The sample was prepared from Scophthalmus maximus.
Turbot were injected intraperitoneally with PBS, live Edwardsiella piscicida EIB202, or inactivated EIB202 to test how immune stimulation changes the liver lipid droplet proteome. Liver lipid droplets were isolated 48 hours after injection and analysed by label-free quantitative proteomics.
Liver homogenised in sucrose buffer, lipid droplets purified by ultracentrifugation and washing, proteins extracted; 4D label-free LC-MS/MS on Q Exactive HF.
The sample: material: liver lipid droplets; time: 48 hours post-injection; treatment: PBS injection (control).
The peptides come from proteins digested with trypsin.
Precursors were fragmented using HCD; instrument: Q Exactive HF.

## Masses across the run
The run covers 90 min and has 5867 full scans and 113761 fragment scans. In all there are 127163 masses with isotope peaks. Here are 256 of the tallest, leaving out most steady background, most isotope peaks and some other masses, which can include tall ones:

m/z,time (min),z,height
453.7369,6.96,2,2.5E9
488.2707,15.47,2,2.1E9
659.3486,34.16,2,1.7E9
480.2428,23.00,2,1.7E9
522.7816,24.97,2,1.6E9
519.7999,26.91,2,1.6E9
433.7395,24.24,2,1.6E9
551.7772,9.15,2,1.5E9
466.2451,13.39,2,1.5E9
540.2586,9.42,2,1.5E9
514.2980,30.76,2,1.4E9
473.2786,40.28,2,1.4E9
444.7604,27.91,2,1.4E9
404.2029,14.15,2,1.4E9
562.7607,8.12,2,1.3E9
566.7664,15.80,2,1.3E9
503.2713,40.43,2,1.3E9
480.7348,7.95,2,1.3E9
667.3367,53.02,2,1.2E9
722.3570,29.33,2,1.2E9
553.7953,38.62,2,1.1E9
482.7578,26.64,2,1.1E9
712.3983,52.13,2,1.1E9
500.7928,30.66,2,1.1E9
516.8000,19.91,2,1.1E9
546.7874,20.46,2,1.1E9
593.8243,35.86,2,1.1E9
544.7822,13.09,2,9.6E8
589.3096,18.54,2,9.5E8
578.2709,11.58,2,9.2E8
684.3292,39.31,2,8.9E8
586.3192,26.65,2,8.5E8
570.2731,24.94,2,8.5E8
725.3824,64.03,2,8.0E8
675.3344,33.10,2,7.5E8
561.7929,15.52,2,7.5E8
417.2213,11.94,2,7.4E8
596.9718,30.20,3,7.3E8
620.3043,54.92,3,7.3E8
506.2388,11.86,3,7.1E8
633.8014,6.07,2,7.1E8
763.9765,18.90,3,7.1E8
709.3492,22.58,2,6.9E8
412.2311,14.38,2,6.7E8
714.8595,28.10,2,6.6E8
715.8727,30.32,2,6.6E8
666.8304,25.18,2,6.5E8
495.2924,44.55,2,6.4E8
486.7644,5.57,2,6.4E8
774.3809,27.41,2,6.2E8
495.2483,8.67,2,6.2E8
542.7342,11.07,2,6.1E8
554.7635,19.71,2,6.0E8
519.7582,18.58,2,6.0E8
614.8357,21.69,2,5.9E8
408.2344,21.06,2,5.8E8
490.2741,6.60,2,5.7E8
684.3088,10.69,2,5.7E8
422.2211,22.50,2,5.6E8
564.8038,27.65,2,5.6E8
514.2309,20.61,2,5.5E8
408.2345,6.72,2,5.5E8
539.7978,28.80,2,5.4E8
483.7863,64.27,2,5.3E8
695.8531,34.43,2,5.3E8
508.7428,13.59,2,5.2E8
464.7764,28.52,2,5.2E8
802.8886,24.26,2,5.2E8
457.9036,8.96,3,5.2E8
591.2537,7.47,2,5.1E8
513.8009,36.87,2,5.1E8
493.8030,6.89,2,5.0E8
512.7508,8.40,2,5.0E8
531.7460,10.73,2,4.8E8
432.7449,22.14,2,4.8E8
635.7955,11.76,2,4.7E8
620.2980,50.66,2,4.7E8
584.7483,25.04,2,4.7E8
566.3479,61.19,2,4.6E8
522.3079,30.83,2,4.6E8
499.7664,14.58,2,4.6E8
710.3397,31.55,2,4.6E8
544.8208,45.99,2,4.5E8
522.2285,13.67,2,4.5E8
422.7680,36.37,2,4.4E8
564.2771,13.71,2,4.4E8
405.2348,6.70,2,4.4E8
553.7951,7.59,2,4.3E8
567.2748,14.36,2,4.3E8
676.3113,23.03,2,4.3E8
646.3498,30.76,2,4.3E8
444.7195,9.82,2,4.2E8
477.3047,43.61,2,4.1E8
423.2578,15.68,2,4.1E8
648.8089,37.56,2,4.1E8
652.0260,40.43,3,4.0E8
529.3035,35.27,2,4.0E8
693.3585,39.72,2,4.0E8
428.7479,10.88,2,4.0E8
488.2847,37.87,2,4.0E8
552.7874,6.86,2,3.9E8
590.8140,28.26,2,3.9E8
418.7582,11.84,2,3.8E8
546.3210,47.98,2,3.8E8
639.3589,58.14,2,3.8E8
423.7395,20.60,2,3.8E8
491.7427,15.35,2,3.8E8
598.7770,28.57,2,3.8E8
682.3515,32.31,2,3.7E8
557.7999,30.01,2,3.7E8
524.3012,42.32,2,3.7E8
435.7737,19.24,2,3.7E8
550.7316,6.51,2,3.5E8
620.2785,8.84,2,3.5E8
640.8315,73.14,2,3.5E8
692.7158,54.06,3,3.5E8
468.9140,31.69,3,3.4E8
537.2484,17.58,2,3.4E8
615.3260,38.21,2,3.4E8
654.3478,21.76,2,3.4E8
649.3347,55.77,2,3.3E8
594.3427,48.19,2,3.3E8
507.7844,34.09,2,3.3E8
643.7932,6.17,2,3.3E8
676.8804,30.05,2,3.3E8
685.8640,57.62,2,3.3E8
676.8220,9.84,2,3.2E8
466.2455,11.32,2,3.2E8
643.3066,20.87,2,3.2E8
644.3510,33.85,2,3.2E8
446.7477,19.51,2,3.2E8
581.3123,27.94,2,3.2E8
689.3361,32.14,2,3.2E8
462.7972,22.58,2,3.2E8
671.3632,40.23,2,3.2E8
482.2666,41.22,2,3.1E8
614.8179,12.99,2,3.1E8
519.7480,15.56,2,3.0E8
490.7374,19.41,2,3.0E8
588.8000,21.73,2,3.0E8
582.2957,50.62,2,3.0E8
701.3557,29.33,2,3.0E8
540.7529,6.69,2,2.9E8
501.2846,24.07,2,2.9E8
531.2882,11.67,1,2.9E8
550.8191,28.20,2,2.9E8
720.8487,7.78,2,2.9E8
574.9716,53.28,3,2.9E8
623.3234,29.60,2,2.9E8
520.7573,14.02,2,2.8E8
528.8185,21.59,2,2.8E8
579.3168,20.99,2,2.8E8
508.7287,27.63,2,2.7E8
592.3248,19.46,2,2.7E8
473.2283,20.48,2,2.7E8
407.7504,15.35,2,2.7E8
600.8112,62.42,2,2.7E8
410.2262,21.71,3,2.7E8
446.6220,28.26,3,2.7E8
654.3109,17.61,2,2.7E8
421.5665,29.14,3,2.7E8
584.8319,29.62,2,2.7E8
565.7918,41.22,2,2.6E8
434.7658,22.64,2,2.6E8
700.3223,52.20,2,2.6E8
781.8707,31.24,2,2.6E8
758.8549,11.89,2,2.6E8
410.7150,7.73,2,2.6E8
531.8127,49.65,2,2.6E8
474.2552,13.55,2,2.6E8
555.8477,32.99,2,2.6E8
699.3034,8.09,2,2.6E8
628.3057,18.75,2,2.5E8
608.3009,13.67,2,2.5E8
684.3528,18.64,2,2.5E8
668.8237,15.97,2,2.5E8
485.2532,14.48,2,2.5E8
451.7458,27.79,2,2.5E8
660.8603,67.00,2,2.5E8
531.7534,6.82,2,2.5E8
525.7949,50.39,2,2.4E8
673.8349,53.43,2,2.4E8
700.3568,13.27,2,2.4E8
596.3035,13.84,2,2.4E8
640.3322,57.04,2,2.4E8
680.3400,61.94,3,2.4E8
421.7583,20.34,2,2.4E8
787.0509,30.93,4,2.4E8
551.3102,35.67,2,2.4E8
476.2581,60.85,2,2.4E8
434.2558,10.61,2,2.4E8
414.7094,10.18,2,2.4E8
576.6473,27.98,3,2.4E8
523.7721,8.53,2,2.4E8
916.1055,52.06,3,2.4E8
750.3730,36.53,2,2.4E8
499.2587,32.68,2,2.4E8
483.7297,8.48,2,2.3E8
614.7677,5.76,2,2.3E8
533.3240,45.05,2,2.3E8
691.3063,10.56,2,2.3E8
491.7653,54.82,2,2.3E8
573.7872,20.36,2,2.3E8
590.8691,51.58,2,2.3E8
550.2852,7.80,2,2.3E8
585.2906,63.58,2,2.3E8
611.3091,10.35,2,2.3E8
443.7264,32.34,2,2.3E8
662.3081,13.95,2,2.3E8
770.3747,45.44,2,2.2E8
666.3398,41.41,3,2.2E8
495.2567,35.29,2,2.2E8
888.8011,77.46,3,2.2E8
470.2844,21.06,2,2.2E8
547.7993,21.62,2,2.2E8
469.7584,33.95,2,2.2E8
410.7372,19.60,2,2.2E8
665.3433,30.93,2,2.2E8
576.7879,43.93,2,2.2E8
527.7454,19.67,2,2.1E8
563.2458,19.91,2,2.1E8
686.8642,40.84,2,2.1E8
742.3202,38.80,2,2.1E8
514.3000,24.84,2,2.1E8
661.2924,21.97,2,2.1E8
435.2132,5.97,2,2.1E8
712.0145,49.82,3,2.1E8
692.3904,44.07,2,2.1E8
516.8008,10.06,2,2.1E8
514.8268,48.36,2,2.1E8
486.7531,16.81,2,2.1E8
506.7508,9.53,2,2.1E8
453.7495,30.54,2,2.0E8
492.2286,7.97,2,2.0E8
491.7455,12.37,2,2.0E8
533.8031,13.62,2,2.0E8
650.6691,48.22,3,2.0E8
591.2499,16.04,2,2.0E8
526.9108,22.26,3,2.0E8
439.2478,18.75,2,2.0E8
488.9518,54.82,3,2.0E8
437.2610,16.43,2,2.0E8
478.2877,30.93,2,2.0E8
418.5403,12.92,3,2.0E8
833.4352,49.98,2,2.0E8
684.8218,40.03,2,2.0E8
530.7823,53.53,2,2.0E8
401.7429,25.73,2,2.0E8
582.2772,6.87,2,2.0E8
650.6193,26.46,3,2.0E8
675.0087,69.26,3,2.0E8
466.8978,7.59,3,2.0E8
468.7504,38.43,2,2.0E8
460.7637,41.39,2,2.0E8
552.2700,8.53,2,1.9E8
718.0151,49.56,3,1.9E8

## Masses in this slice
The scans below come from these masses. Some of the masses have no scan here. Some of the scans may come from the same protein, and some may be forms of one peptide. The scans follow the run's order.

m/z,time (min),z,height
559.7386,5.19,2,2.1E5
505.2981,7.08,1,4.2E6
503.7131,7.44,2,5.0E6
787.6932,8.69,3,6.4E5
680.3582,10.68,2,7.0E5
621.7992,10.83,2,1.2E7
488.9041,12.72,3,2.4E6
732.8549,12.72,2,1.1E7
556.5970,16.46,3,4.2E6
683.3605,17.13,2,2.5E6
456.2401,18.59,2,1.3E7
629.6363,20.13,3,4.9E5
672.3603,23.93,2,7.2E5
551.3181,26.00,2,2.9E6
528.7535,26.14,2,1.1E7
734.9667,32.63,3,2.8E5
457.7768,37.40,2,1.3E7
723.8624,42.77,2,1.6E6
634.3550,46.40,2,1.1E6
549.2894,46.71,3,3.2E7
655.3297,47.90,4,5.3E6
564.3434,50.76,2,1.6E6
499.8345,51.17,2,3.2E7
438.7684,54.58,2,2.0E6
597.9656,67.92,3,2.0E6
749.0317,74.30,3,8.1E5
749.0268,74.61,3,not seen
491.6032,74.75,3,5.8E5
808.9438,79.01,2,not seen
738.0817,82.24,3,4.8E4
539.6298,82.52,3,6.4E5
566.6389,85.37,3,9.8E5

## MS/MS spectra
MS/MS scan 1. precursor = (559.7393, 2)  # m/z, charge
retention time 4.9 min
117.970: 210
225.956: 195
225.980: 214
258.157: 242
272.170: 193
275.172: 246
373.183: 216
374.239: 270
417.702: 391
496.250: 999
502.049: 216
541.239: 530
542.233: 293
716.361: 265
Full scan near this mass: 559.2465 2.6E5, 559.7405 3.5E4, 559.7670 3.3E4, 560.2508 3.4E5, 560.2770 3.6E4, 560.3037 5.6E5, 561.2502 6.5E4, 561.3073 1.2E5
Leading candidate: NSDSNAEEPR
Match confidence: 60%
From: Uncharacterized protein (SMAX5B_000747, A0A2U9B6N2), if the peptide is right
Assigned peaks: {"y2": 272.170}

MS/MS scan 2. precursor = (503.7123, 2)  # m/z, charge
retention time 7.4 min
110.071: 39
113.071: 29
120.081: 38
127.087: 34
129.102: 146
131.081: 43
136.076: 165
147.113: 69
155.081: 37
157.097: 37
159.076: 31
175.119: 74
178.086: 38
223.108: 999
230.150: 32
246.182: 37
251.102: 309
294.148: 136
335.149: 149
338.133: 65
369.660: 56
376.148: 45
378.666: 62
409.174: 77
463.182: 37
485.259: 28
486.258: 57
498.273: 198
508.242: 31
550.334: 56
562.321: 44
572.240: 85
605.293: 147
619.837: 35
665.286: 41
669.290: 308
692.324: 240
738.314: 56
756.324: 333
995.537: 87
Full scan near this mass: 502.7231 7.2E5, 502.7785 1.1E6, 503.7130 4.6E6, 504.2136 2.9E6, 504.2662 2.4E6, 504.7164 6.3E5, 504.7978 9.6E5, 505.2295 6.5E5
Leading candidate: SYSPYDM(+15.99)K
Match confidence: 99%
From: Annexin (F2P81_004009, A0A6A4TKW1)
Assigned peaks: {"y1-H2O": 129.102, "imm Y": 136.076, "y1": 147.113, "a2": 223.108, "y2-CH4SO": 230.150, "b2": 251.102, "y2": 294.148, "y5^2": 335.149, "b3": 338.133, "y6-H2O^2": 369.660, "internal PYD": 376.148, "y6^2": 378.666, "y3": 409.174, "internal SPYD": 463.182, "y4-CH4SO": 508.242, "y4": 572.240, "y5-CH4SO": 605.293, "y5": 669.290, "y6-CH4SO": 692.324, "y6-H2O": 738.314, "y6": 756.324}

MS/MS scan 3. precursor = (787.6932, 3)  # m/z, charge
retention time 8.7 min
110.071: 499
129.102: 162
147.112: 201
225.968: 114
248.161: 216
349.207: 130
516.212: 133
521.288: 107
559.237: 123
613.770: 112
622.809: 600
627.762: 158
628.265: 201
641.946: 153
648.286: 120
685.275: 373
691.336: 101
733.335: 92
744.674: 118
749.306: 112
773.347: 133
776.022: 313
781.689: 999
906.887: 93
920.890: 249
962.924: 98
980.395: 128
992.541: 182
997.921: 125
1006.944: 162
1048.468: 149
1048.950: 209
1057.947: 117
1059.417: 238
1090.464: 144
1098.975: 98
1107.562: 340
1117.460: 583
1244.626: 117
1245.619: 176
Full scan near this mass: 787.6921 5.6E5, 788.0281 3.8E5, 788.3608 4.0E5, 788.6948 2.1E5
Leading candidate: ERDDSEFTHHDQTLETATTK
Match confidence: 98%
From: Nuclear pore complex protein (nup107, A0A8D3CR60)
Assigned peaks: {"imm H": 110.071, "y1-H2O": 129.102, "y1": 147.112, "y2": 248.161, "y3": 349.207, "b4": 516.212, "y5": 521.288, "b9^2": 559.237, "y11^2": 622.809, "b10^2": 627.762, "b10^2 iso1": 628.265, "b11^2": 685.275, "y12^2": 691.336, "y13-NH3^2": 733.335, "b12^2": 749.306, "prec-H2O^3": 781.689, "b15^2": 920.890, "b8": 980.395, "y9": 992.541, "b17-H2O^2": 997.921, "b17^2": 1006.944, "b18-H2O^2": 1048.468, "b18-NH3^2": 1048.950, "b19-H2O^2": 1098.975, "y10": 1107.562, "b9": 1117.460, "y11": 1244.626, "y11 iso1": 1245.619}

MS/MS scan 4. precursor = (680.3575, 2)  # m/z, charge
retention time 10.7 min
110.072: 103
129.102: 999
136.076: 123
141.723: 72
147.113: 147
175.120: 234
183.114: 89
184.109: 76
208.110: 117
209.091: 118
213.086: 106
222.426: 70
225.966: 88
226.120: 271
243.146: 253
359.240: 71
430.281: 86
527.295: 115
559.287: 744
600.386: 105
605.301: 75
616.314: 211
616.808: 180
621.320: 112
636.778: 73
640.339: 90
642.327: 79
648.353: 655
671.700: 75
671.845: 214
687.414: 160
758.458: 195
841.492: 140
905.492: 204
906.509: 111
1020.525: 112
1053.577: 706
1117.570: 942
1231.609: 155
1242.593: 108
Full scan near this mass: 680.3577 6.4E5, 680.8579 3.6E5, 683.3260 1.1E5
Leading candidate: KNPDM(+15.99)ASAVAAIR
Match confidence: 99%
From: Translation initiation factor eIF2B subunit alpha (SMAX5B_010782, A0A2U9AW39)
Assigned peaks: {"y1": 175.120, "internal PD": 213.086, "b2-NH3": 226.120, "b2": 243.146, "y3": 359.240, "y4": 430.281, "y11^2": 559.287, "y6": 600.386, "y12^2": 616.314, "prec-NH3^2": 671.845, "y7": 687.414, "y8": 758.458, "y9-CH4SO": 841.492, "y9": 905.492, "y10": 1020.525, "y11-CH4SO": 1053.577, "y11": 1117.570, "y12": 1231.609}

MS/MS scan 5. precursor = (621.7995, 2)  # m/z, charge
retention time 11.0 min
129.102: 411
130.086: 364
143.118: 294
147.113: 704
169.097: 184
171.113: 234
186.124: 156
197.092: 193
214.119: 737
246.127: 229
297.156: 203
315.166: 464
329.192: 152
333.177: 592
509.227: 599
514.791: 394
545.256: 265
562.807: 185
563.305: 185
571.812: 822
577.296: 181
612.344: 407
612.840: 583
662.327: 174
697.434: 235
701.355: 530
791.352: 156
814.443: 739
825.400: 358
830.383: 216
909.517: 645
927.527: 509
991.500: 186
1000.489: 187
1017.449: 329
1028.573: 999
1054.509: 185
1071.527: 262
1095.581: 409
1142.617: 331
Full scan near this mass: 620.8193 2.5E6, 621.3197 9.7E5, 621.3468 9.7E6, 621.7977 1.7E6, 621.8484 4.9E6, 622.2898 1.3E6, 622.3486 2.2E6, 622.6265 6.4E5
Leading candidate: STTQYDASELK
Match confidence: 90%
From: Annexin (F2P81_004009, A0A6A4TKW1)
Assigned peaks: {"y1-H2O": 129.102, "y1-NH3": 130.086, "y1": 147.113, "y6": 662.327, "y7": 825.400, "y9": 1054.509}
Probable second peptide in the scan: VNTLIRPDGEK (2+), giving b2 214.119, b3 315.166, y3 333.177, y5 545.256, b6 697.434, y6 701.355, y7 814.443, b8 909.517, y8 927.527, y9 1028.573, b10 1095.581, y10 1142.617

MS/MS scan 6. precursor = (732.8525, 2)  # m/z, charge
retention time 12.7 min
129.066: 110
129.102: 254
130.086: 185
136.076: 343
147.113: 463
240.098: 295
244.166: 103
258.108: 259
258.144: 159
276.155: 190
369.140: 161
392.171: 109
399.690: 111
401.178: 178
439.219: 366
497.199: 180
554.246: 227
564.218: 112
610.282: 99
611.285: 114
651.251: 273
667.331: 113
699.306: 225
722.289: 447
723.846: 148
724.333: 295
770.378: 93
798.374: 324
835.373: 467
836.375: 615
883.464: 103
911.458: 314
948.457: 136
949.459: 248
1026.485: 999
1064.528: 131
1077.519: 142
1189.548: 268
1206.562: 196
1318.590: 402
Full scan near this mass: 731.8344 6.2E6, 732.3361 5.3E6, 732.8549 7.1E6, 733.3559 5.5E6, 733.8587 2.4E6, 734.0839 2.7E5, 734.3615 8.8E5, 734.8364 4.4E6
Leading candidate: RDEPSNVIDYEK
Match confidence: 99%
From: Annexin (F2P81_004009, A0A6A4TKW1)
Assigned peaks: {"y1-H2O": 129.102, "y1-NH3": 130.086, "imm Y": 136.076, "y1": 147.113, "y2-H2O": 258.144, "y2": 276.155, "b7^2": 399.690, "b3": 401.178, "y3": 439.219, "y4": 554.246, "y5": 667.331, "b6": 699.306, "prec-H2O^2": 723.846, "prec-NH3^2": 724.333, "a7": 770.378, "b7": 798.374, "a8": 883.464, "b8": 911.458, "y8-H2O": 949.459, "b9": 1026.485, "y9": 1064.528, "b10": 1189.548, "b11": 1318.590}

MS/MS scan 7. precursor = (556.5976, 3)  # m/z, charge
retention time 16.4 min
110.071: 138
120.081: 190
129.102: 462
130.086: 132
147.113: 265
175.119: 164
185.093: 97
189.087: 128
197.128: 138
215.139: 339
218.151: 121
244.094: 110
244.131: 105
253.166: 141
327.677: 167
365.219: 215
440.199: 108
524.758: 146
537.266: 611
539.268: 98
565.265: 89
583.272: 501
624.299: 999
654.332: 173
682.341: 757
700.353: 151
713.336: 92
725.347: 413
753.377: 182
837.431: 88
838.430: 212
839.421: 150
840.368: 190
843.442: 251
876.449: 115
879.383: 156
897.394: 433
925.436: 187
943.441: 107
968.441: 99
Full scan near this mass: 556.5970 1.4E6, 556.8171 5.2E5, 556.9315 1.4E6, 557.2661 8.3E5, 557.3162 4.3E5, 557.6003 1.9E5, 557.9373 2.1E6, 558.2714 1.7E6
Leading candidate: ELDKDVAGDTSGDFAK
Match confidence: 99%
From: Annexin (F2P81_004009, A0A6A4TKW1)
Assigned peaks: {"imm F": 120.081, "y1-H2O": 129.102, "y1-NH3": 130.086, "y1": 147.113, "internal TS": 189.087, "a2": 215.139, "y2": 218.151, "internal AGD": 244.094, "internal DK": 244.131, "y3": 365.219, "y9-H2O^2": 440.199, "y5": 537.266, "b5-H2O": 583.272, "y6": 624.299, "b6-H2O": 682.341, "b6": 700.353, "y14^2": 713.336, "y7": 725.347, "b7-H2O": 753.377, "y8": 840.368, "y9-H2O": 879.383, "y9": 897.394, "b9-H2O": 925.436, "b9": 943.441, "y10": 968.441}

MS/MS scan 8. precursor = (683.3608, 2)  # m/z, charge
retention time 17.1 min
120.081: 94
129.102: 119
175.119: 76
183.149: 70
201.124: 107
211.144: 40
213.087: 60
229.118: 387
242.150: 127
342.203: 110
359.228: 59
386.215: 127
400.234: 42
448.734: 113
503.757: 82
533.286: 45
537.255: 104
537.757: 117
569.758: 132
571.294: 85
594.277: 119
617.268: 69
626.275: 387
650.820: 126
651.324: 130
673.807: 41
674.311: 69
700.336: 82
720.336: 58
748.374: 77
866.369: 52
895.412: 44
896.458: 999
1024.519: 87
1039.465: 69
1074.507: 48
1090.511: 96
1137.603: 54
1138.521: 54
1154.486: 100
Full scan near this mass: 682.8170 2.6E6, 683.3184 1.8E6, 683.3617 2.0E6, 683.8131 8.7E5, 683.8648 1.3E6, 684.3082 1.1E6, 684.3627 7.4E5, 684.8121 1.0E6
Leading candidate: VELQPVEGNPQR
Match confidence: 99%
From: Nuclear pore complex protein (nup107, A0A8D3CR60)
Assigned peaks: {"y1": 175.119, "a2": 201.124, "b2": 229.118, "internal LQ": 242.150, "b3": 342.203, "y3": 400.234, "y8^2": 448.734, "y9-H2O^2": 503.757, "y5": 571.294, "y6": 700.336, "y8": 896.458, "y9": 1024.519, "y10": 1137.603}
Probable second peptide in the scan: LPDGSM(+15.99)TNFPNR (2+), giving b2 211.144, y3 386.215, y4 533.286, y6 748.374, y7 895.412, y9 1039.465, y10 1154.486

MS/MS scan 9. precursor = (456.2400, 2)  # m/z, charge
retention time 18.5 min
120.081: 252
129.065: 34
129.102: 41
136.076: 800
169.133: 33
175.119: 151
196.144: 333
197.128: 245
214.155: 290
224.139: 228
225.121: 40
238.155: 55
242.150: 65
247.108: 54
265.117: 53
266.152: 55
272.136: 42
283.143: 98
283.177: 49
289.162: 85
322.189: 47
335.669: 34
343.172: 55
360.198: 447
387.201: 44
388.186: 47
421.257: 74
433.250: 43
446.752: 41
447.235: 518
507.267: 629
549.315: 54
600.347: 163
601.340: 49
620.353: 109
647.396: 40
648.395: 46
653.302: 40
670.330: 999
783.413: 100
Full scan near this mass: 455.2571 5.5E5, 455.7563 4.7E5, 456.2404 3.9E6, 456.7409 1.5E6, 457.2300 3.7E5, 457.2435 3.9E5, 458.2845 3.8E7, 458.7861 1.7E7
Leading candidate: QLYFANR
Match confidence: 99%
From: Annexin (F2P81_004009, A0A6A4TKW1)
Assigned peaks: {"imm F": 120.081, "imm Y": 136.076, "y1": 175.119, "a2": 214.155, "b2-H2O": 224.139, "b2-NH3": 225.121, "b2": 242.150, "y2-NH3": 272.136, "y2": 289.162, "y5^2": 335.669, "y3-NH3": 343.172, "y3": 360.198, "b3-H2O": 387.201, "b3-NH3": 388.186, "prec-H2O^2": 447.235, "y4": 507.267, "y5-NH3": 653.302, "y5": 670.330, "y6": 783.413}

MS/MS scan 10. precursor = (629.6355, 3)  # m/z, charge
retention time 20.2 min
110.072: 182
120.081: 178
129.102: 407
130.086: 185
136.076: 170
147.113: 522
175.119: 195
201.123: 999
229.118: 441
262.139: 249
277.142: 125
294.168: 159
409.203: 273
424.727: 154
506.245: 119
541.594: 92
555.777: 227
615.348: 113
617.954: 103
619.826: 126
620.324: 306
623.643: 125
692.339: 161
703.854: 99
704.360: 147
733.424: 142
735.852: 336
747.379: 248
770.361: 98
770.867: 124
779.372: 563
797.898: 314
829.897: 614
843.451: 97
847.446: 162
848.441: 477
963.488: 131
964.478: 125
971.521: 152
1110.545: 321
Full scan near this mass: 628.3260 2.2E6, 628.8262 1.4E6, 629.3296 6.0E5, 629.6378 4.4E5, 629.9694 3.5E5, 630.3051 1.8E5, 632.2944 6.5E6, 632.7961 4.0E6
Leading candidate: DLTSSGM(+15.99)AHQEVETLPR
Match confidence: 99%
From: Nuclear pore complex protein (nup107, A0A8D3CR60)
Assigned peaks: {"imm H": 110.072, "y1": 175.119, "a2": 201.123, "b2": 229.118, "y5": 615.348, "y12^2": 692.339, "y13-CH4SO^2": 703.854, "y13-CH4SO^2 iso1": 704.360, "y13^2": 735.852, "y14-H2O^2": 770.361, "y14-NH3^2": 770.867, "y14^2": 779.372, "y15-CH4SO^2": 797.898, "y15^2": 829.897, "y7": 843.451, "y8": 971.521}

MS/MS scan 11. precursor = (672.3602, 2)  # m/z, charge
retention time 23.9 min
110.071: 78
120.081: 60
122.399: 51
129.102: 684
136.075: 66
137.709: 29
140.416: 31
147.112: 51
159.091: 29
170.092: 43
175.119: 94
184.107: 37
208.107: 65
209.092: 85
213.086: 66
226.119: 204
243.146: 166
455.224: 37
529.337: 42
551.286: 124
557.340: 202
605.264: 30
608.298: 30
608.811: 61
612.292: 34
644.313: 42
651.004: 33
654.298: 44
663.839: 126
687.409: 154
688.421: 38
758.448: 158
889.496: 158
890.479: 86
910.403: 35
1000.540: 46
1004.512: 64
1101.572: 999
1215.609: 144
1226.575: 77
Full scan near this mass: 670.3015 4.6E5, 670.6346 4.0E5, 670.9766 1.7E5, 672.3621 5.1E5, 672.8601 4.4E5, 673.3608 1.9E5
Against scan 4, the neutral mass is about 15.99 Da lighter. The peaks in common include scan 4's b2, y1, y7 and y8. Moved by the same mass, divided by the ion's charge: scan 4's y9 to 889.496, y10 to 1004.512, y11 to 1101.572, y11^2 to 551.286, y12 to 1215.609.
Leading candidate: KNPDMASAVAAIR
Match confidence: 99%
From: Translation initiation factor eIF2B subunit alpha (SMAX5B_010782, A0A2U9AW39)
Assigned peaks: {"y1": 175.119, "internal PD": 213.086, "b2-NH3": 226.119, "b2": 243.146, "b4": 455.224, "y5": 529.337, "y11^2": 551.286, "y12^2": 608.298, "prec-NH3^2": 663.839, "y7": 687.409, "y8": 758.448, "y9": 889.496, "y10": 1004.512, "y11": 1101.572, "y12": 1215.609}

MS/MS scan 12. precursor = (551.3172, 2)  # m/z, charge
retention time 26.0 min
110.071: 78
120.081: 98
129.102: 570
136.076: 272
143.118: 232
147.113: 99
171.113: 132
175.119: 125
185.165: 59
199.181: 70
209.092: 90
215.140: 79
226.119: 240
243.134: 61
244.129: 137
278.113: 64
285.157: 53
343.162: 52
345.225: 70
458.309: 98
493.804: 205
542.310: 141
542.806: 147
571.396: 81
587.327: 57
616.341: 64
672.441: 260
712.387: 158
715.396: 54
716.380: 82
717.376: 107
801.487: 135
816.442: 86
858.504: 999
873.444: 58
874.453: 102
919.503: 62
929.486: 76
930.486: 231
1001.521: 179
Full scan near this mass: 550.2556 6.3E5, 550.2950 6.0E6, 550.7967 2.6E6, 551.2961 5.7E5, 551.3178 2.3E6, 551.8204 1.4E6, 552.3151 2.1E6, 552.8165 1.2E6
Leading candidate: DKGETILGLR
Match confidence: 99%
From: Translation initiation factor eIF2B subunit alpha (SMAX5B_010782, A0A2U9AW39)
Assigned peaks: {"internal LG-CO": 143.118, "internal LG": 171.113, "y1": 175.119, "internal TI": 215.140, "b2-H2O": 226.119, "b2": 244.129, "y3": 345.225, "y4": 458.309, "y9^2": 493.804, "prec-H2O^2": 542.310, "prec-NH3^2": 542.806, "y5": 571.396, "y6": 672.441, "y7": 801.487, "y8": 858.504}

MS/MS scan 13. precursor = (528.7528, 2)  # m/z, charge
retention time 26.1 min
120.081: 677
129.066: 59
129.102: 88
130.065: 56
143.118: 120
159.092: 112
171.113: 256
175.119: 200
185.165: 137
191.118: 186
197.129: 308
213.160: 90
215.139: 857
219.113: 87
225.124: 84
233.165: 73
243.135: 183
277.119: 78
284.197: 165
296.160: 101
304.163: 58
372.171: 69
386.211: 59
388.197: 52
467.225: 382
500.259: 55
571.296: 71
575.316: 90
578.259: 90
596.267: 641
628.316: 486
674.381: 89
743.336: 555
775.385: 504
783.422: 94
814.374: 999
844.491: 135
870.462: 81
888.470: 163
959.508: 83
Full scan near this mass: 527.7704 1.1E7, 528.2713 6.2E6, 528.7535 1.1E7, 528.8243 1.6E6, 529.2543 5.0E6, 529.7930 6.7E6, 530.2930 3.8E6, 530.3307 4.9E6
Leading candidate: EIAFEYER
Match confidence: 99%
From: Annexin (F2P81_004009, A0A6A4TKW1)
Assigned peaks: {"imm F": 120.081, "y1": 175.119, "internal AF-CO": 191.118, "a2": 215.139, "internal AF": 219.113, "b2-H2O": 225.124, "b2": 243.135, "internal FE": 277.119, "b3-H2O": 296.160, "y2": 304.163, "y5^2": 372.171, "y3": 467.225, "y4-H2O": 578.259, "y4": 596.267, "y5": 743.336, "y6": 814.374}
Probable second peptide in the scan: LVAVVGAVGSGK (2+), giving b2 213.160, b3 284.197, y7 575.316, y8 674.381, y10 844.491

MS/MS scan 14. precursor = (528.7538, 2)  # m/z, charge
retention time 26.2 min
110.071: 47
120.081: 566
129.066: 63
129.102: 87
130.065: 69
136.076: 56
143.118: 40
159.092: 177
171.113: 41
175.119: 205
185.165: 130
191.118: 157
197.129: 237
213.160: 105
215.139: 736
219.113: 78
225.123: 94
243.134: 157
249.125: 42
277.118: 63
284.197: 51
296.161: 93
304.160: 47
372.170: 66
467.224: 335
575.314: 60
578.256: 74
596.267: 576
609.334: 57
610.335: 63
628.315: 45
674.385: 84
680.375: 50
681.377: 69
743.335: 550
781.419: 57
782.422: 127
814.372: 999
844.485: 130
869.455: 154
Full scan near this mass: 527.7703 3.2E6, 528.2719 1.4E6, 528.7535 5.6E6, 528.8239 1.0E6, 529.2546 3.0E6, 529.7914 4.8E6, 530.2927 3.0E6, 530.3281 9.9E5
The same precursor as scan 13 and at about the same time. The peaks in common include scan 13's b2, y1, y2, y3, y4, y5, y5^2 and y6.
Leading candidate: EIAFEYER
Match confidence: 99%
From: Annexin (F2P81_004009, A0A6A4TKW1)
Assigned peaks: {"imm F": 120.081, "imm Y": 136.076, "y1": 175.119, "internal AF-CO": 191.118, "a2": 215.139, "internal AF": 219.113, "b2-H2O": 225.123, "b2": 243.134, "internal FE-CO": 249.125, "internal FE": 277.118, "b3-H2O": 296.161, "y2": 304.160, "y5^2": 372.170, "y3": 467.224, "y4-H2O": 578.256, "y4": 596.267, "y5": 743.335, "y6": 814.372}
Probable second peptide in the scan: LVAVVGAVGSGK (2+), giving b2 213.160, b3 284.197, y7 575.314, y8 674.385, y10 844.485

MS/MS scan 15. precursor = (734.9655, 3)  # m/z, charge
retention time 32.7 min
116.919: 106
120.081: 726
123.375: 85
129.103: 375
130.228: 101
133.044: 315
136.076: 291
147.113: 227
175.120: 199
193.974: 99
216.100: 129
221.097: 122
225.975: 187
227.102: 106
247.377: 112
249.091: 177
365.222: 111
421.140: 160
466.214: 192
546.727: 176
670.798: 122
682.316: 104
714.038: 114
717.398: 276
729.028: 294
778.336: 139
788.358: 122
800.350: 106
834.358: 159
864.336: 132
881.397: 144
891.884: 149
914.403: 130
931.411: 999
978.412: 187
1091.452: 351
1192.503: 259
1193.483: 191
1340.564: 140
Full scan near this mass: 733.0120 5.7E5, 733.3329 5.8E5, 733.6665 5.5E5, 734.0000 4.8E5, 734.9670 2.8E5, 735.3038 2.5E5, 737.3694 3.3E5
Leading candidate: M(+15.99)TGDLDSQFTC(+57.02)PFC(+57.02)NHEK
Match confidence: 90%
From: Transcription elongation factor 1 homolog (F2P81_010405, A0A2U9BQ91)
Assigned peaks: {"imm F": 120.081, "y1-H2O": 129.103, "imm C(cam)": 133.044, "y1": 147.113, "internal SQ": 216.100, "a2": 221.097, "b2": 249.091, "b4": 421.140, "y7^2": 466.214, "y6": 834.358, "b8": 864.336, "y14^2": 891.884, "y7": 931.411, "y8": 1091.452}

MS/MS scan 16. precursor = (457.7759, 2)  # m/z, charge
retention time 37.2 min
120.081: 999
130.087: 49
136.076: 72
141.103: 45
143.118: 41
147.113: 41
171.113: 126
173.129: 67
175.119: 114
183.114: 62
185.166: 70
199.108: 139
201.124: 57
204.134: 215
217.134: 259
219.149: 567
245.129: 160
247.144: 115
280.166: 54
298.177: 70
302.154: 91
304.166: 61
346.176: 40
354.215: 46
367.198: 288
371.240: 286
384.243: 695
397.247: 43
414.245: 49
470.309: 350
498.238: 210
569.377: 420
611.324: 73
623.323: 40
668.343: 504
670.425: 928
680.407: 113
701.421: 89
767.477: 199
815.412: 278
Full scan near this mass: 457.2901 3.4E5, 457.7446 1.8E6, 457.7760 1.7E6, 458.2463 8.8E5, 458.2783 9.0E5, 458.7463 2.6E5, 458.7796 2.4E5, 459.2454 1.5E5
Leading candidate: FPTVVPVR
Match confidence: 99%
From: Annexin (F2P81_004009, A0A6A4TKW1)
Assigned peaks: {"imm F": 120.081, "internal PT-CO": 171.113, "internal TV-CO": 173.129, "y1": 175.119, "internal TV-H2O": 183.114, "internal PT": 199.108, "internal TV": 201.124, "a2": 217.134, "b2": 245.129, "internal PTV-H2O": 280.166, "internal PTV": 298.177, "b3": 346.176, "y3-NH3": 354.215, "y3": 371.240, "y7^2": 384.243, "internal PTVV": 397.247, "y4": 470.309, "y5": 569.377, "y6": 670.425, "y7": 767.477}

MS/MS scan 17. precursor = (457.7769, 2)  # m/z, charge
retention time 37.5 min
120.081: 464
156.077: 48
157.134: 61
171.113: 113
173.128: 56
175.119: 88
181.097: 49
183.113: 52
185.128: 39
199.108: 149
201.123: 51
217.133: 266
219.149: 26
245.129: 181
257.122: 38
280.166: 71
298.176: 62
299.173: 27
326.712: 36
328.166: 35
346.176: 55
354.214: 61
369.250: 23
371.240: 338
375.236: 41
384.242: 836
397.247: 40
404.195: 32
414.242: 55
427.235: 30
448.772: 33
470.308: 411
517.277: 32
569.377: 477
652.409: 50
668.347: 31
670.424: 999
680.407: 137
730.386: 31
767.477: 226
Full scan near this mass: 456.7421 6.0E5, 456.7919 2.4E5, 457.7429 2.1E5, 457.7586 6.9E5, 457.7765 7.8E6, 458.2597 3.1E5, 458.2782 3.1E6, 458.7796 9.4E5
Same precursor as scan 16 and at about the same time. Shared peaks include that scan's b3, y1, y3, y4, y5, y6, y7 and y7^2.
Leading candidate: FPTVVPVR
Match confidence: 99%
From: Annexin (F2P81_004009, A0A6A4TKW1)
Assigned peaks: {"imm F": 120.081, "internal PT-CO": 171.113, "internal TV-CO": 173.128, "y1": 175.119, "internal PT-H2O": 181.097, "internal TV-H2O": 183.113, "internal PT": 199.108, "internal TV": 201.123, "a2": 217.133, "b2": 245.129, "internal PTV-H2O": 280.166, "internal PTV": 298.176, "y6-H2O^2": 326.712, "b3-H2O": 328.166, "b3": 346.176, "y3-NH3": 354.214, "y3": 371.240, "y7-H2O^2": 375.236, "y7^2": 384.242, "internal PTVV": 397.247, "b4-H2O": 427.235, "prec-H2O^2": 448.772, "y4": 470.308, "y5": 569.377, "y6-H2O": 652.409, "y6": 670.424, "y7": 767.477}

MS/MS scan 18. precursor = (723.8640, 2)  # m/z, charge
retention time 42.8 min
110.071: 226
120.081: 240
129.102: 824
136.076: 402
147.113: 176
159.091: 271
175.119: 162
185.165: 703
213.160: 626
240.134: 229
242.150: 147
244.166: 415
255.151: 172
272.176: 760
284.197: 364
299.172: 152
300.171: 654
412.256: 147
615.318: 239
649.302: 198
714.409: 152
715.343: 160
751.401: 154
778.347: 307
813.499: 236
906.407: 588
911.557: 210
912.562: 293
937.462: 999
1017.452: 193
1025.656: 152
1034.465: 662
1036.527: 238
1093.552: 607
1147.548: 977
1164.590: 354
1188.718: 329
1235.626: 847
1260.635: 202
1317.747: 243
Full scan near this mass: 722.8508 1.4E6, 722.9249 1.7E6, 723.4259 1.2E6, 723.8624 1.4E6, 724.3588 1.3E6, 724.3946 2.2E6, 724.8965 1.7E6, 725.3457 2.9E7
Leading candidate: WLLQQENSSWR
Match confidence: 99%
From: Nuclear pore complex protein (nup107, A0A8D3CR60)
Assigned peaks: {"imm W": 159.091, "y1": 175.119, "a2": 272.176, "b2": 300.171, "y5": 649.302, "prec-NH3^2": 715.343, "y6": 778.347, "y7": 906.407, "y8": 1034.465, "y9": 1147.548, "y10": 1260.635}

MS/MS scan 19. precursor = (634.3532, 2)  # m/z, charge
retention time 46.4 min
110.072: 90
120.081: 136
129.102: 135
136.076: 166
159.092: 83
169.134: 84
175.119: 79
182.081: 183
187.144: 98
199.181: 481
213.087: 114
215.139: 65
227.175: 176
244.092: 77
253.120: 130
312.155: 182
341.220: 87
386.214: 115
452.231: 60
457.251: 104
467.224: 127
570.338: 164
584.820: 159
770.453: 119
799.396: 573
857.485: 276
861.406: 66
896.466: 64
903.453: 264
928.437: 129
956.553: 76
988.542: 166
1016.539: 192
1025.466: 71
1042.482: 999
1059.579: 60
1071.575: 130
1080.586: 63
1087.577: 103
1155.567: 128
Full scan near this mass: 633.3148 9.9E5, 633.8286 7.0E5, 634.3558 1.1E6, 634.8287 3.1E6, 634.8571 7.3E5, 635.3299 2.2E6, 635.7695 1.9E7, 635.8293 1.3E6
Leading candidate: VPDVSSILAPGGR
Match confidence: 99%
From: Nuclear pore complex protein (nup107, A0A8D3CR60)
Assigned peaks: {"a2": 169.134, "y1": 175.119, "b3": 312.155, "y4": 386.214, "y5": 457.251, "y6": 570.338, "y12^2": 584.820, "y8": 770.453, "y9": 857.485, "y10": 956.553, "y11": 1071.575}

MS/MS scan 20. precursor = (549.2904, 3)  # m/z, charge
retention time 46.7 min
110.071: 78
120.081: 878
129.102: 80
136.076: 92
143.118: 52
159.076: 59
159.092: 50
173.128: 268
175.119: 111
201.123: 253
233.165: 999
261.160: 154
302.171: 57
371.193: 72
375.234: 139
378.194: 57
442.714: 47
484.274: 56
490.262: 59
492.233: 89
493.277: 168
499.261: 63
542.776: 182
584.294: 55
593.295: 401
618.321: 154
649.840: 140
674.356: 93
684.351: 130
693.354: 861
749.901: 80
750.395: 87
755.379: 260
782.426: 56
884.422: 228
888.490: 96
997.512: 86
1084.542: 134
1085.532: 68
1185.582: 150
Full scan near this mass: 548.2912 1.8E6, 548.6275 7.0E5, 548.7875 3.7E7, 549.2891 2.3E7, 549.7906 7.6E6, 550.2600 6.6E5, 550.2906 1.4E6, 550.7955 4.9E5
Leading candidate: FISLTSLEHQDLSR
Match confidence: 99%
From: Translation initiation factor eIF2B subunit alpha (SMAX5B_010782, A0A2U9AW39)
Assigned peaks: {"imm H": 110.071, "imm F": 120.081, "internal IS-CO": 173.128, "y1": 175.119, "internal IS": 201.123, "a2": 233.165, "b2": 261.160, "internal SLT": 302.171, "y3": 375.234, "y6^2": 378.194, "y7^2": 442.714, "y4": 490.262, "y8^2": 499.261, "y9^2": 542.776, "y10-H2O^2": 584.294, "y10^2": 593.295, "y5": 618.321, "y11^2": 649.840, "b12-NH3^2": 684.351, "y12^2": 693.354, "y13^2": 749.901, "y6": 755.379, "y7": 884.422, "y8": 997.512, "y9": 1084.542, "y10": 1185.582}

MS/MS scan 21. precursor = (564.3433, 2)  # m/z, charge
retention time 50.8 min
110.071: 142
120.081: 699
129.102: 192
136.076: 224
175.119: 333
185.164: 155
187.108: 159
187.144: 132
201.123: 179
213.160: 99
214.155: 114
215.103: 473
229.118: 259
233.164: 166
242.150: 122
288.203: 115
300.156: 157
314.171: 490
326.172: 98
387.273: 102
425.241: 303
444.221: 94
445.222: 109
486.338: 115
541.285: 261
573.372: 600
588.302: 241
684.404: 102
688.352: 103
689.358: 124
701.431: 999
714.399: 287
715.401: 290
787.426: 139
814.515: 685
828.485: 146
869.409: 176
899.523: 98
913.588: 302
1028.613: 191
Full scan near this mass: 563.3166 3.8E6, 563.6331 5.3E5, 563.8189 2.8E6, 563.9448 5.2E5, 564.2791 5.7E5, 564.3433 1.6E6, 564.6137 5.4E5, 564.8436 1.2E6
Leading candidate: VDVLQSVVLR
Match confidence: 99%
From: Nuclear pore complex protein (nup107, A0A8D3CR60)
Assigned peaks: {"y1": 175.119, "internal VL-CO": 185.164, "a2": 187.108, "internal VL": 213.160, "internal LQ-CO": 214.155, "b2": 215.103, "internal LQ": 242.150, "y2": 288.203, "b3": 314.171, "y3": 387.273, "y4": 486.338, "y5": 573.372, "y6-NH3": 684.404, "y6": 701.431, "y7": 814.515, "y8": 913.588, "y9": 1028.613}

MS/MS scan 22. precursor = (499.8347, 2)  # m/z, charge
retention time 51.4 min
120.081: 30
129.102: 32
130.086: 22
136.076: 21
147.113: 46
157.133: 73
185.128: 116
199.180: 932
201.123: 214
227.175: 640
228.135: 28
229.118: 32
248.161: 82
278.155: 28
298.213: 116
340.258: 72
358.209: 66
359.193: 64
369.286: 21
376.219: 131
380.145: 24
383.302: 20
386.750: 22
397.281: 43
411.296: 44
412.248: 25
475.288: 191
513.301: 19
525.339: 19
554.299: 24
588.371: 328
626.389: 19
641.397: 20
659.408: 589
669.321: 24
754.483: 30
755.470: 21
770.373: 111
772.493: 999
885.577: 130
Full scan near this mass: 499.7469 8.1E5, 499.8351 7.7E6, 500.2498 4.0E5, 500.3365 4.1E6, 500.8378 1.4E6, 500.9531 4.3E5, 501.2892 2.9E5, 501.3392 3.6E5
Leading candidate: LLLALVQTK
Match confidence: 99%
From: Annexin (F2P81_004009, A0A6A4TKW1)
Assigned peaks: {"y1-H2O": 129.102, "y1-NH3": 130.086, "y1": 147.113, "internal LA-CO": 157.133, "internal LA": 185.128, "a2": 199.180, "b2": 227.175, "internal VQ": 228.135, "y2": 248.161, "internal LLA": 298.213, "b3": 340.258, "y3-H2O": 358.209, "y3-NH3": 359.193, "y3": 376.219, "a4": 383.302, "y7^2": 386.750, "internal LALV": 397.281, "b4": 411.296, "y4": 475.288, "y5": 588.371, "y6-H2O": 641.397, "y6": 659.408, "y7-H2O": 754.483, "y7-NH3": 755.470, "y7": 772.493, "y8": 885.577}

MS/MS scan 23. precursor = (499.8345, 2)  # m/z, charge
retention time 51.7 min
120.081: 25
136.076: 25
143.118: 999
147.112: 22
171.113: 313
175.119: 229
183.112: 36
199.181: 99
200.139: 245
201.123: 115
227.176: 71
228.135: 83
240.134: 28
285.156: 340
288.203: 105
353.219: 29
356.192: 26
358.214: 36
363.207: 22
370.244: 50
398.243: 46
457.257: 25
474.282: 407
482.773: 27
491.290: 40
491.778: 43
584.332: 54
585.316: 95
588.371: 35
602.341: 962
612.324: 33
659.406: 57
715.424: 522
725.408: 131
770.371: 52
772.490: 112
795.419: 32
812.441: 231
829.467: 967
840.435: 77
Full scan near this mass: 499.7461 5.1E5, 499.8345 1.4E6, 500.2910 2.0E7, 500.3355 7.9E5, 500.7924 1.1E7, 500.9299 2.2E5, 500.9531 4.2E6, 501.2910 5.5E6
The same precursor as scan 22 and at about the same time. Shared peaks include that scan's b2, y1, y5, y6 and y7.
Leading candidate: LLLALVQTK
Match confidence: 90%
From: Annexin (F2P81_004009, A0A6A4TKW1)
Assigned peaks: {"y1": 147.112, "a2": 199.181, "b2": 227.176, "y5": 588.371, "y6": 659.406, "y7": 772.490}
Probable second peptide in the scan: GLNIQWLR (2+), giving b2 171.113, y1 175.119, b3 285.156, y2 288.203, y3 474.282, y4 602.341, y5 715.424, y6 829.467

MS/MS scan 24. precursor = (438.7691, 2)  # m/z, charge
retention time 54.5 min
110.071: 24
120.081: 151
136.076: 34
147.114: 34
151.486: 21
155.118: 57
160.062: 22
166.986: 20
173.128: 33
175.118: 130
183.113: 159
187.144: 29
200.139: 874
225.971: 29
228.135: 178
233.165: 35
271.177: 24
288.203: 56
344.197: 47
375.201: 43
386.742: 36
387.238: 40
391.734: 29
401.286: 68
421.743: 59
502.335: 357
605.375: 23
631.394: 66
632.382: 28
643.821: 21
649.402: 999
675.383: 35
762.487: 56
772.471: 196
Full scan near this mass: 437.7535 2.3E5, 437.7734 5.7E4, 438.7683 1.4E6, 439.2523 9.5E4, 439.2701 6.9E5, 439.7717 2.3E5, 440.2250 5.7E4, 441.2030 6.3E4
Leading candidate: NLFTLIR
Match confidence: 99%
From: Nuclear pore complex protein (nup107, A0A8D3CR60)
Assigned peaks: {"imm F": 120.081, "y1": 175.118, "a2": 200.139, "b2": 228.135, "y2-NH3": 271.177, "y2": 288.203, "b3": 375.201, "y3": 401.286, "y4": 502.335, "y5-H2O": 631.394, "y5-NH3": 632.382, "y5": 649.402, "y6": 762.487}

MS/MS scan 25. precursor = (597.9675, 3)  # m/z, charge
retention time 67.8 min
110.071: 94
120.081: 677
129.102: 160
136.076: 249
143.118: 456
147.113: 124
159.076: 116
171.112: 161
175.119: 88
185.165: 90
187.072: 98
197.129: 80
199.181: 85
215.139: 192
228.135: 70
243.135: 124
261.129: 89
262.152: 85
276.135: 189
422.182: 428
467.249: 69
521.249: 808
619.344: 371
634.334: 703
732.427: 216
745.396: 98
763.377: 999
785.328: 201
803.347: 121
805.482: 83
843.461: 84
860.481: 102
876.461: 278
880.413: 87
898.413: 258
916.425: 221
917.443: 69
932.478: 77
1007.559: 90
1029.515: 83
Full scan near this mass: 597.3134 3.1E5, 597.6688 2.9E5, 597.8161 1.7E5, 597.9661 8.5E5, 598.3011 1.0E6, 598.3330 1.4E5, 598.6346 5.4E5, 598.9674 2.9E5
Leading candidate: GLGTDEETLIEIVC(+57.02)SR
Match confidence: 99%
From: Annexin (F2P81_004009, A0A6A4TKW1)
Assigned peaks: {"a2": 143.118, "internal GT": 159.076, "b2": 171.112, "y1": 175.119, "internal TL-H2O": 197.129, "internal TL": 215.139, "b3": 228.135, "internal IE": 243.135, "y4^2": 261.129, "y2": 262.152, "y3": 422.182, "y4": 521.249, "y5": 634.334, "y6": 763.377, "b8-H2O": 785.328, "b8": 803.347, "y7": 876.461, "b9-H2O": 898.413, "b9": 916.425, "b10": 1029.515}

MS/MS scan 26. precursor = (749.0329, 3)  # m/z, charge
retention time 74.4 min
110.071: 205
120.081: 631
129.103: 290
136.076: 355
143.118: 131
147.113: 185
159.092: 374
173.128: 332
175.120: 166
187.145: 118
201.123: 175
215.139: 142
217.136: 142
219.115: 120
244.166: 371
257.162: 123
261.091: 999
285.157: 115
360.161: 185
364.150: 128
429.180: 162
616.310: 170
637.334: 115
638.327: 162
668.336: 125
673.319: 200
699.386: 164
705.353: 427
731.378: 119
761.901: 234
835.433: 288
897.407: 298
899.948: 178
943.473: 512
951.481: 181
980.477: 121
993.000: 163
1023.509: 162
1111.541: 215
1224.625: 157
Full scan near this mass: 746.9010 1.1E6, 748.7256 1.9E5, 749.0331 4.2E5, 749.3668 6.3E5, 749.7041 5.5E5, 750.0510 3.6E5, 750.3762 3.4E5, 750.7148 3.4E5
Leading candidate: (+42.01)-AM(+15.99)VSEFLGQLTLSHGGGEEPK
Match confidence: 99%
From: Annexin (F2P81_004009, A0A6A4TKW1)
Assigned peaks: {"imm H": 110.071, "imm F": 120.081, "y1-H2O": 129.103, "y1": 147.113, "internal LS-CO": 173.128, "internal LT-CO": 187.145, "internal LS": 201.123, "internal LT": 215.139, "y2": 244.166, "b2": 261.091, "b3": 360.161, "internal SEF": 364.150, "b4-H2O": 429.180, "y13-NH3^2": 668.336, "y7": 673.319, "y14^2": 705.353, "y15^2": 761.901, "y16^2": 835.433, "y9": 897.407, "y17^2": 899.948, "y18^2": 943.473, "y19^2": 993.000, "y11": 1111.541, "y12": 1224.625}

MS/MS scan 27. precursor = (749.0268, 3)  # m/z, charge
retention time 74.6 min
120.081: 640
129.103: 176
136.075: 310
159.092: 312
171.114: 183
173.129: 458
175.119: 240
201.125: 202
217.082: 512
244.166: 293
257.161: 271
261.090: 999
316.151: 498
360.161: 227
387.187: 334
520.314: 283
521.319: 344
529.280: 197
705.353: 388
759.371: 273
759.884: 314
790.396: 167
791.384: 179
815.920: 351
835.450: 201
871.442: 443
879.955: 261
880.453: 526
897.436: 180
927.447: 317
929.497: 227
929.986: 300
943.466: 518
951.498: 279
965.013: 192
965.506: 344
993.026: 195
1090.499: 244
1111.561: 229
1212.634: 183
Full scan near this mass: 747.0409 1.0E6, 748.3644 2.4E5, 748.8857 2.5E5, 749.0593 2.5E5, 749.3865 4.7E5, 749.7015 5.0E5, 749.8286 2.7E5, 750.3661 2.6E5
Same precursor as scan 26 and at about the same time. Recurring here: scan 26's b2, b3, y2, y14^2 and y18^2.
Leading candidate: (+42.01)-AM(+15.99)VSEFLGQLTLSHGGGEEPK
Match confidence: 60%
From: Annexin (F2P81_004009, A0A6A4TKW1), if the peptide is right
Assigned peaks: {"imm F": 120.081, "y1-H2O": 129.103, "y2": 244.166, "b2": 261.090, "internal VSE": 316.151, "b3": 360.161, "y14^2": 705.353, "y18^2": 943.466}

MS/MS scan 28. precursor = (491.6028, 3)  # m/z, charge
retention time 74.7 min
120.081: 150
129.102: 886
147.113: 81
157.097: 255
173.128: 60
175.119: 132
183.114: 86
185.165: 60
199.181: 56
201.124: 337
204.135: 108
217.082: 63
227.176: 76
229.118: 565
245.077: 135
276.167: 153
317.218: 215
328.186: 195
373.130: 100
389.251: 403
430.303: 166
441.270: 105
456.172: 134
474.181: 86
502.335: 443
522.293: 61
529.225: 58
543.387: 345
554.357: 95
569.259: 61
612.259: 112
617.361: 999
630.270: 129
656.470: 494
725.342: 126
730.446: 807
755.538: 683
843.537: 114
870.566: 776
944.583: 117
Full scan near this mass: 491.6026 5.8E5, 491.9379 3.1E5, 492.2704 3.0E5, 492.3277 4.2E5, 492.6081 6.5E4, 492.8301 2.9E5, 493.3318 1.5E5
Leading candidate: GVDEQTIIDILTR
Match confidence: 99%
From: Annexin (F2P81_004009, A0A6A4TKW1)
Assigned peaks: {"a2": 129.102, "b2": 157.097, "y1": 175.119, "internal II-CO": 199.181, "internal DE-CO": 217.082, "internal II": 227.176, "internal DE": 245.077, "y2": 276.167, "y3": 389.251, "internal DEQT": 474.181, "y4": 502.335, "b5": 529.225, "b6-H2O": 612.259, "y5": 617.361, "b6": 630.270, "b7-H2O": 725.342, "y6": 730.446, "y7": 843.537, "y8": 944.583}
Probable second peptide in the scan: IDVLLLLGK (2+), giving y1 147.113, y2 204.135, b2 229.118, y3 317.218, b3 328.186, y4 430.303, b4 441.270, y5 543.387, b5 554.357, y6 656.470, y7 755.538, y8 870.566

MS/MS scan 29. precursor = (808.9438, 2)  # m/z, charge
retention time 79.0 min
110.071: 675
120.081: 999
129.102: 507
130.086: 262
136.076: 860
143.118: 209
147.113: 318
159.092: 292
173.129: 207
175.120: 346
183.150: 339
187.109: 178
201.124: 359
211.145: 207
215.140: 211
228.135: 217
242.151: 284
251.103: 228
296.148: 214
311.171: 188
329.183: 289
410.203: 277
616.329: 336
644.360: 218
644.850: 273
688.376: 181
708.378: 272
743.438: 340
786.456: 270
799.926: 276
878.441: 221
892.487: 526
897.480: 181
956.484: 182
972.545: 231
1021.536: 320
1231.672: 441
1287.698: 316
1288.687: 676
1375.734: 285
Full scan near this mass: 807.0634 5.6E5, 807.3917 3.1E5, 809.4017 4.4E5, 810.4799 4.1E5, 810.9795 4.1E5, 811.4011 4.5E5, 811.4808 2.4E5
Leading candidate: GALSGPLEALM(+15.99)LGLMK
Match confidence: 70%
Alternatives: GALSGPLEALMLGLM(+15.99)K (20%)
The site of the modification is ambiguous.
From: Annexin (F2P81_004009, A0A6A4TKW1)
Assigned peaks (best match): {"y1-H2O": 129.102, "y1-NH3": 130.086, "y1": 147.113, "b3": 242.151, "b4-H2O": 311.171, "b4": 329.183, "y12^2": 644.850, "y13^2": 688.376, "y6": 708.378, "prec-H2O^2": 799.926, "y8": 892.487, "y9": 1021.536, "y11": 1231.672, "y12": 1288.687, "y13": 1375.734}

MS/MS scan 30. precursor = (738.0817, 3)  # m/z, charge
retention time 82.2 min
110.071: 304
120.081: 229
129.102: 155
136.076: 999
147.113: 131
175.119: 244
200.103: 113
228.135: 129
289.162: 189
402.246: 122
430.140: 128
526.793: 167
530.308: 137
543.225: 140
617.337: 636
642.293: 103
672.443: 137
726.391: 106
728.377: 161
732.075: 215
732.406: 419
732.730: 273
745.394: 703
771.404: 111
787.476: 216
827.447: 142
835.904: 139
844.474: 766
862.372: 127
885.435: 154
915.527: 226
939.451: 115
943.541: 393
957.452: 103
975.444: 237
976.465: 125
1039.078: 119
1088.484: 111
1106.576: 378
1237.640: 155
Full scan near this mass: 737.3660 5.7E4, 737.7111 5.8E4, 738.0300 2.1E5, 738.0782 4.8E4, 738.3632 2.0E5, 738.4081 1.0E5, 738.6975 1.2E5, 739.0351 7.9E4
Leading candidate: KKVAFPSPGNGSPVISTVTPAR picked at isotope +2
Match confidence: 35%
Alternatives: KKVAFPSPGN(+0.98)GSPVISTVTPAR picked at isotope +1 (15%); LWRDISALNGRVQALSDGLK (15%)
From: Nuclear pore complex protein (nup107, A0A8D3CR60), if the peptide is right
Assigned peaks (best match): {"imm F": 120.081, "b2^2": 129.102, "y1": 175.119, "y8-NH3": 827.447, "y8": 844.474, "y9": 943.541}

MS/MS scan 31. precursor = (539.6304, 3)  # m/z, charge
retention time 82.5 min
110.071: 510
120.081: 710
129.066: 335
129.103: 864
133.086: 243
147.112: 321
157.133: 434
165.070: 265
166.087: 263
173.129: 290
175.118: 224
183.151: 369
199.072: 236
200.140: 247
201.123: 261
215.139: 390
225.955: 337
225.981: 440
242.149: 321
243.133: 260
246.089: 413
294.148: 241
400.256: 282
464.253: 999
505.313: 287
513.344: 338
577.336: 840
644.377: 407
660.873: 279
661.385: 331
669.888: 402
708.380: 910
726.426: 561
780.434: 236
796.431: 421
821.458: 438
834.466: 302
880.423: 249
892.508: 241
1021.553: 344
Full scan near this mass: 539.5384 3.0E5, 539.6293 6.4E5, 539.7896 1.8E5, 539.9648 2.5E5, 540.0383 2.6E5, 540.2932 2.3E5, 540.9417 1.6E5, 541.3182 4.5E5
Leading candidate: GALSGPLEALMLGLM(+15.99)K
Match confidence: 99%
From: Annexin (F2P81_004009, A0A6A4TKW1)
Assigned peaks: {"b2": 129.066, "y1-H2O": 129.103, "y1": 147.112, "b3": 242.149, "y2": 294.148, "y4-CH4SO": 400.256, "y4": 464.253, "y5-CH4SO": 513.344, "y5": 577.336, "y6-CH4SO": 644.377, "y6": 708.380, "y15^2": 780.434, "b9": 796.431, "y7": 821.458, "y8": 892.508, "y9": 1021.553}

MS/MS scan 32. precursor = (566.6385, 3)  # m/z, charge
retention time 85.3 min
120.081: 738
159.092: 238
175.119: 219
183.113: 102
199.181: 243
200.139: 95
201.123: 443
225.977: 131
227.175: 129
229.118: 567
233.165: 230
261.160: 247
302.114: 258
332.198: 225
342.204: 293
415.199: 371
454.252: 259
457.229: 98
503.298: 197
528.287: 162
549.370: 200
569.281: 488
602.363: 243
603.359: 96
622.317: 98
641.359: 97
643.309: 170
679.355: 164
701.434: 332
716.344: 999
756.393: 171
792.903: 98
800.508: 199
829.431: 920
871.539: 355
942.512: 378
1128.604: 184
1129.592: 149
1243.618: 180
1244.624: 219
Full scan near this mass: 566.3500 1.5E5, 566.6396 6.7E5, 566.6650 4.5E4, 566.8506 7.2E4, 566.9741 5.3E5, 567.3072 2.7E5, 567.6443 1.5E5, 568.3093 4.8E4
Leading candidate: IDIIDWLLFDAAHR
Match confidence: 99%
From: Nuclear pore complex protein (nup107, A0A8D3CR60)
Assigned peaks: {"imm F": 120.081, "imm W": 159.092, "y1": 175.119, "internal II-CO": 199.181, "a2": 201.123, "internal II": 227.175, "b2": 229.118, "internal DW": 302.114, "b3": 342.204, "internal IDW": 415.199, "y4": 454.252, "internal DIID": 457.229, "y5": 569.281, "y10^2": 622.317, "y6": 716.344, "b6": 756.393, "y13^2": 792.903, "y7": 829.431, "y8": 942.512, "y9": 1128.604, "y10": 1243.618, "y10 iso1": 1244.624}
Probable second peptide in the scan: FLAVVVSALGR (2+), giving b2 261.160, b3 332.198, y6 602.363, y7 701.434, y9 871.539

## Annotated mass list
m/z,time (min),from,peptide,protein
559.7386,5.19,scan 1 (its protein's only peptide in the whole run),NSDSNAEEPR (uncertain),"Uncharacterized protein (A0A2U9B6N2), if the peptide is right (rests on one peptide)"
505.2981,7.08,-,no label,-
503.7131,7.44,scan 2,SYSPYDM(+15.99)K,Annexin (A0A6A4TKW1)
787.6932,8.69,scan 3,ERDDSEFTHHDQTLETATTK,nup107
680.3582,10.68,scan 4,KNPDM(+15.99)ASAVAAIR,Translation initiation factor eIF2B subunit alpha (A0A2U9AW39)
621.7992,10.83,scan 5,STTQYDASELK,Annexin (A0A6A4TKW1)
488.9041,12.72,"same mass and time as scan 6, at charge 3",RDEPSNVIDYEK,Annexin (A0A6A4TKW1)
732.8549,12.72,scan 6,RDEPSNVIDYEK,Annexin (A0A6A4TKW1)
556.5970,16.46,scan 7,ELDKDVAGDTSGDFAK,Annexin (A0A6A4TKW1)
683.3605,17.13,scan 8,VELQPVEGNPQR,nup107
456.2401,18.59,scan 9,QLYFANR,Annexin (A0A6A4TKW1)
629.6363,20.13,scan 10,DLTSSGM(+15.99)AHQEVETLPR,nup107
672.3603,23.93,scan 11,KNPDMASAVAAIR,Translation initiation factor eIF2B subunit alpha (A0A2U9AW39)
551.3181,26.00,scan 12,DKGETILGLR,Translation initiation factor eIF2B subunit alpha (A0A2U9AW39)
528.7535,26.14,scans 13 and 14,EIAFEYER,Annexin (A0A6A4TKW1)
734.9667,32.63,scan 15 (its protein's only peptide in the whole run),M(+15.99)TGDLDSQFTC(+57.02)PFC(+57.02)NHEK,Transcription elongation factor 1 homolog (A0A2U9BQ91) (rests on one peptide)
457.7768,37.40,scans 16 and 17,FPTVVPVR,Annexin (A0A6A4TKW1)
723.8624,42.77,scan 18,WLLQQENSSWR,nup107
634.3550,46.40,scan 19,VPDVSSILAPGGR,nup107
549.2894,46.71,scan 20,FISLTSLEHQDLSR,Translation initiation factor eIF2B subunit alpha (A0A2U9AW39)
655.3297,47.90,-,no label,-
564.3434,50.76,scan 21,VDVLQSVVLR,nup107
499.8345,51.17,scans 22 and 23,LLLALVQTK,Annexin (A0A6A4TKW1)
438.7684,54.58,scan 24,NLFTLIR,nup107
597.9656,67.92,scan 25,GLGTDEETLIEIVC(+57.02)SR,Annexin (A0A6A4TKW1)
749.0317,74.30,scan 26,(+42.01)-AM(+15.99)VSEFLGQLTLSHGGGEEPK,Annexin (A0A6A4TKW1)
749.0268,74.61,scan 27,(+42.01)-AM(+15.99)VSEFLGQLTLSHGGGEEPK (uncertain),"Annexin (A0A6A4TKW1), if the peptide is right"
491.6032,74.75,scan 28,GVDEQTIIDILTR,Annexin (A0A6A4TKW1)
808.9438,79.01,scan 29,GALSGPLEALM(+15.99)LGLMK (site uncertain),Annexin (A0A6A4TKW1)
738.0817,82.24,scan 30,KKVAFPSPGNGSPVISTVTPAR picked at isotope +2 (only a guess),"nup107, if the peptide is right"
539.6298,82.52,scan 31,GALSGPLEALMLGLM(+15.99)K,Annexin (A0A6A4TKW1)
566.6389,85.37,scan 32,IDIIDWLLFDAAHR,nup107

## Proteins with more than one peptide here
- Scans 2, 5, 6, 7, 9, 13, 14, 16, 17, 22, 23, 25, 26, 28, 29 and 31: 12 peptides of Annexin (F2P81_004009, A0A6A4TKW1). These scans cover residues 24-52, 71-83, 91-98, 110-136, 141-156, 175-211, 255-262 and 288-294 of its 390 residues. Scan 27 may belong here too.
- Scans 3, 8, 10, 18, 19, 21, 24 and 32: 8 peptides of Nuclear pore complex protein (nup107, A0A8D3CR60). These scans cover residues 67-79, 175-184, 196-206, 334-340, 379-390, 450-466, 630-649 and 655-668 of its 919 residues. Scan 30 may belong here too.
- Scans 4, 11, 12 and 20: 3 peptides of Translation initiation factor eIF2B subunit alpha (SMAX5B_010782, A0A2U9AW39). These scans cover residues 3-15, 24-33 and 62-75 of its 289 residues.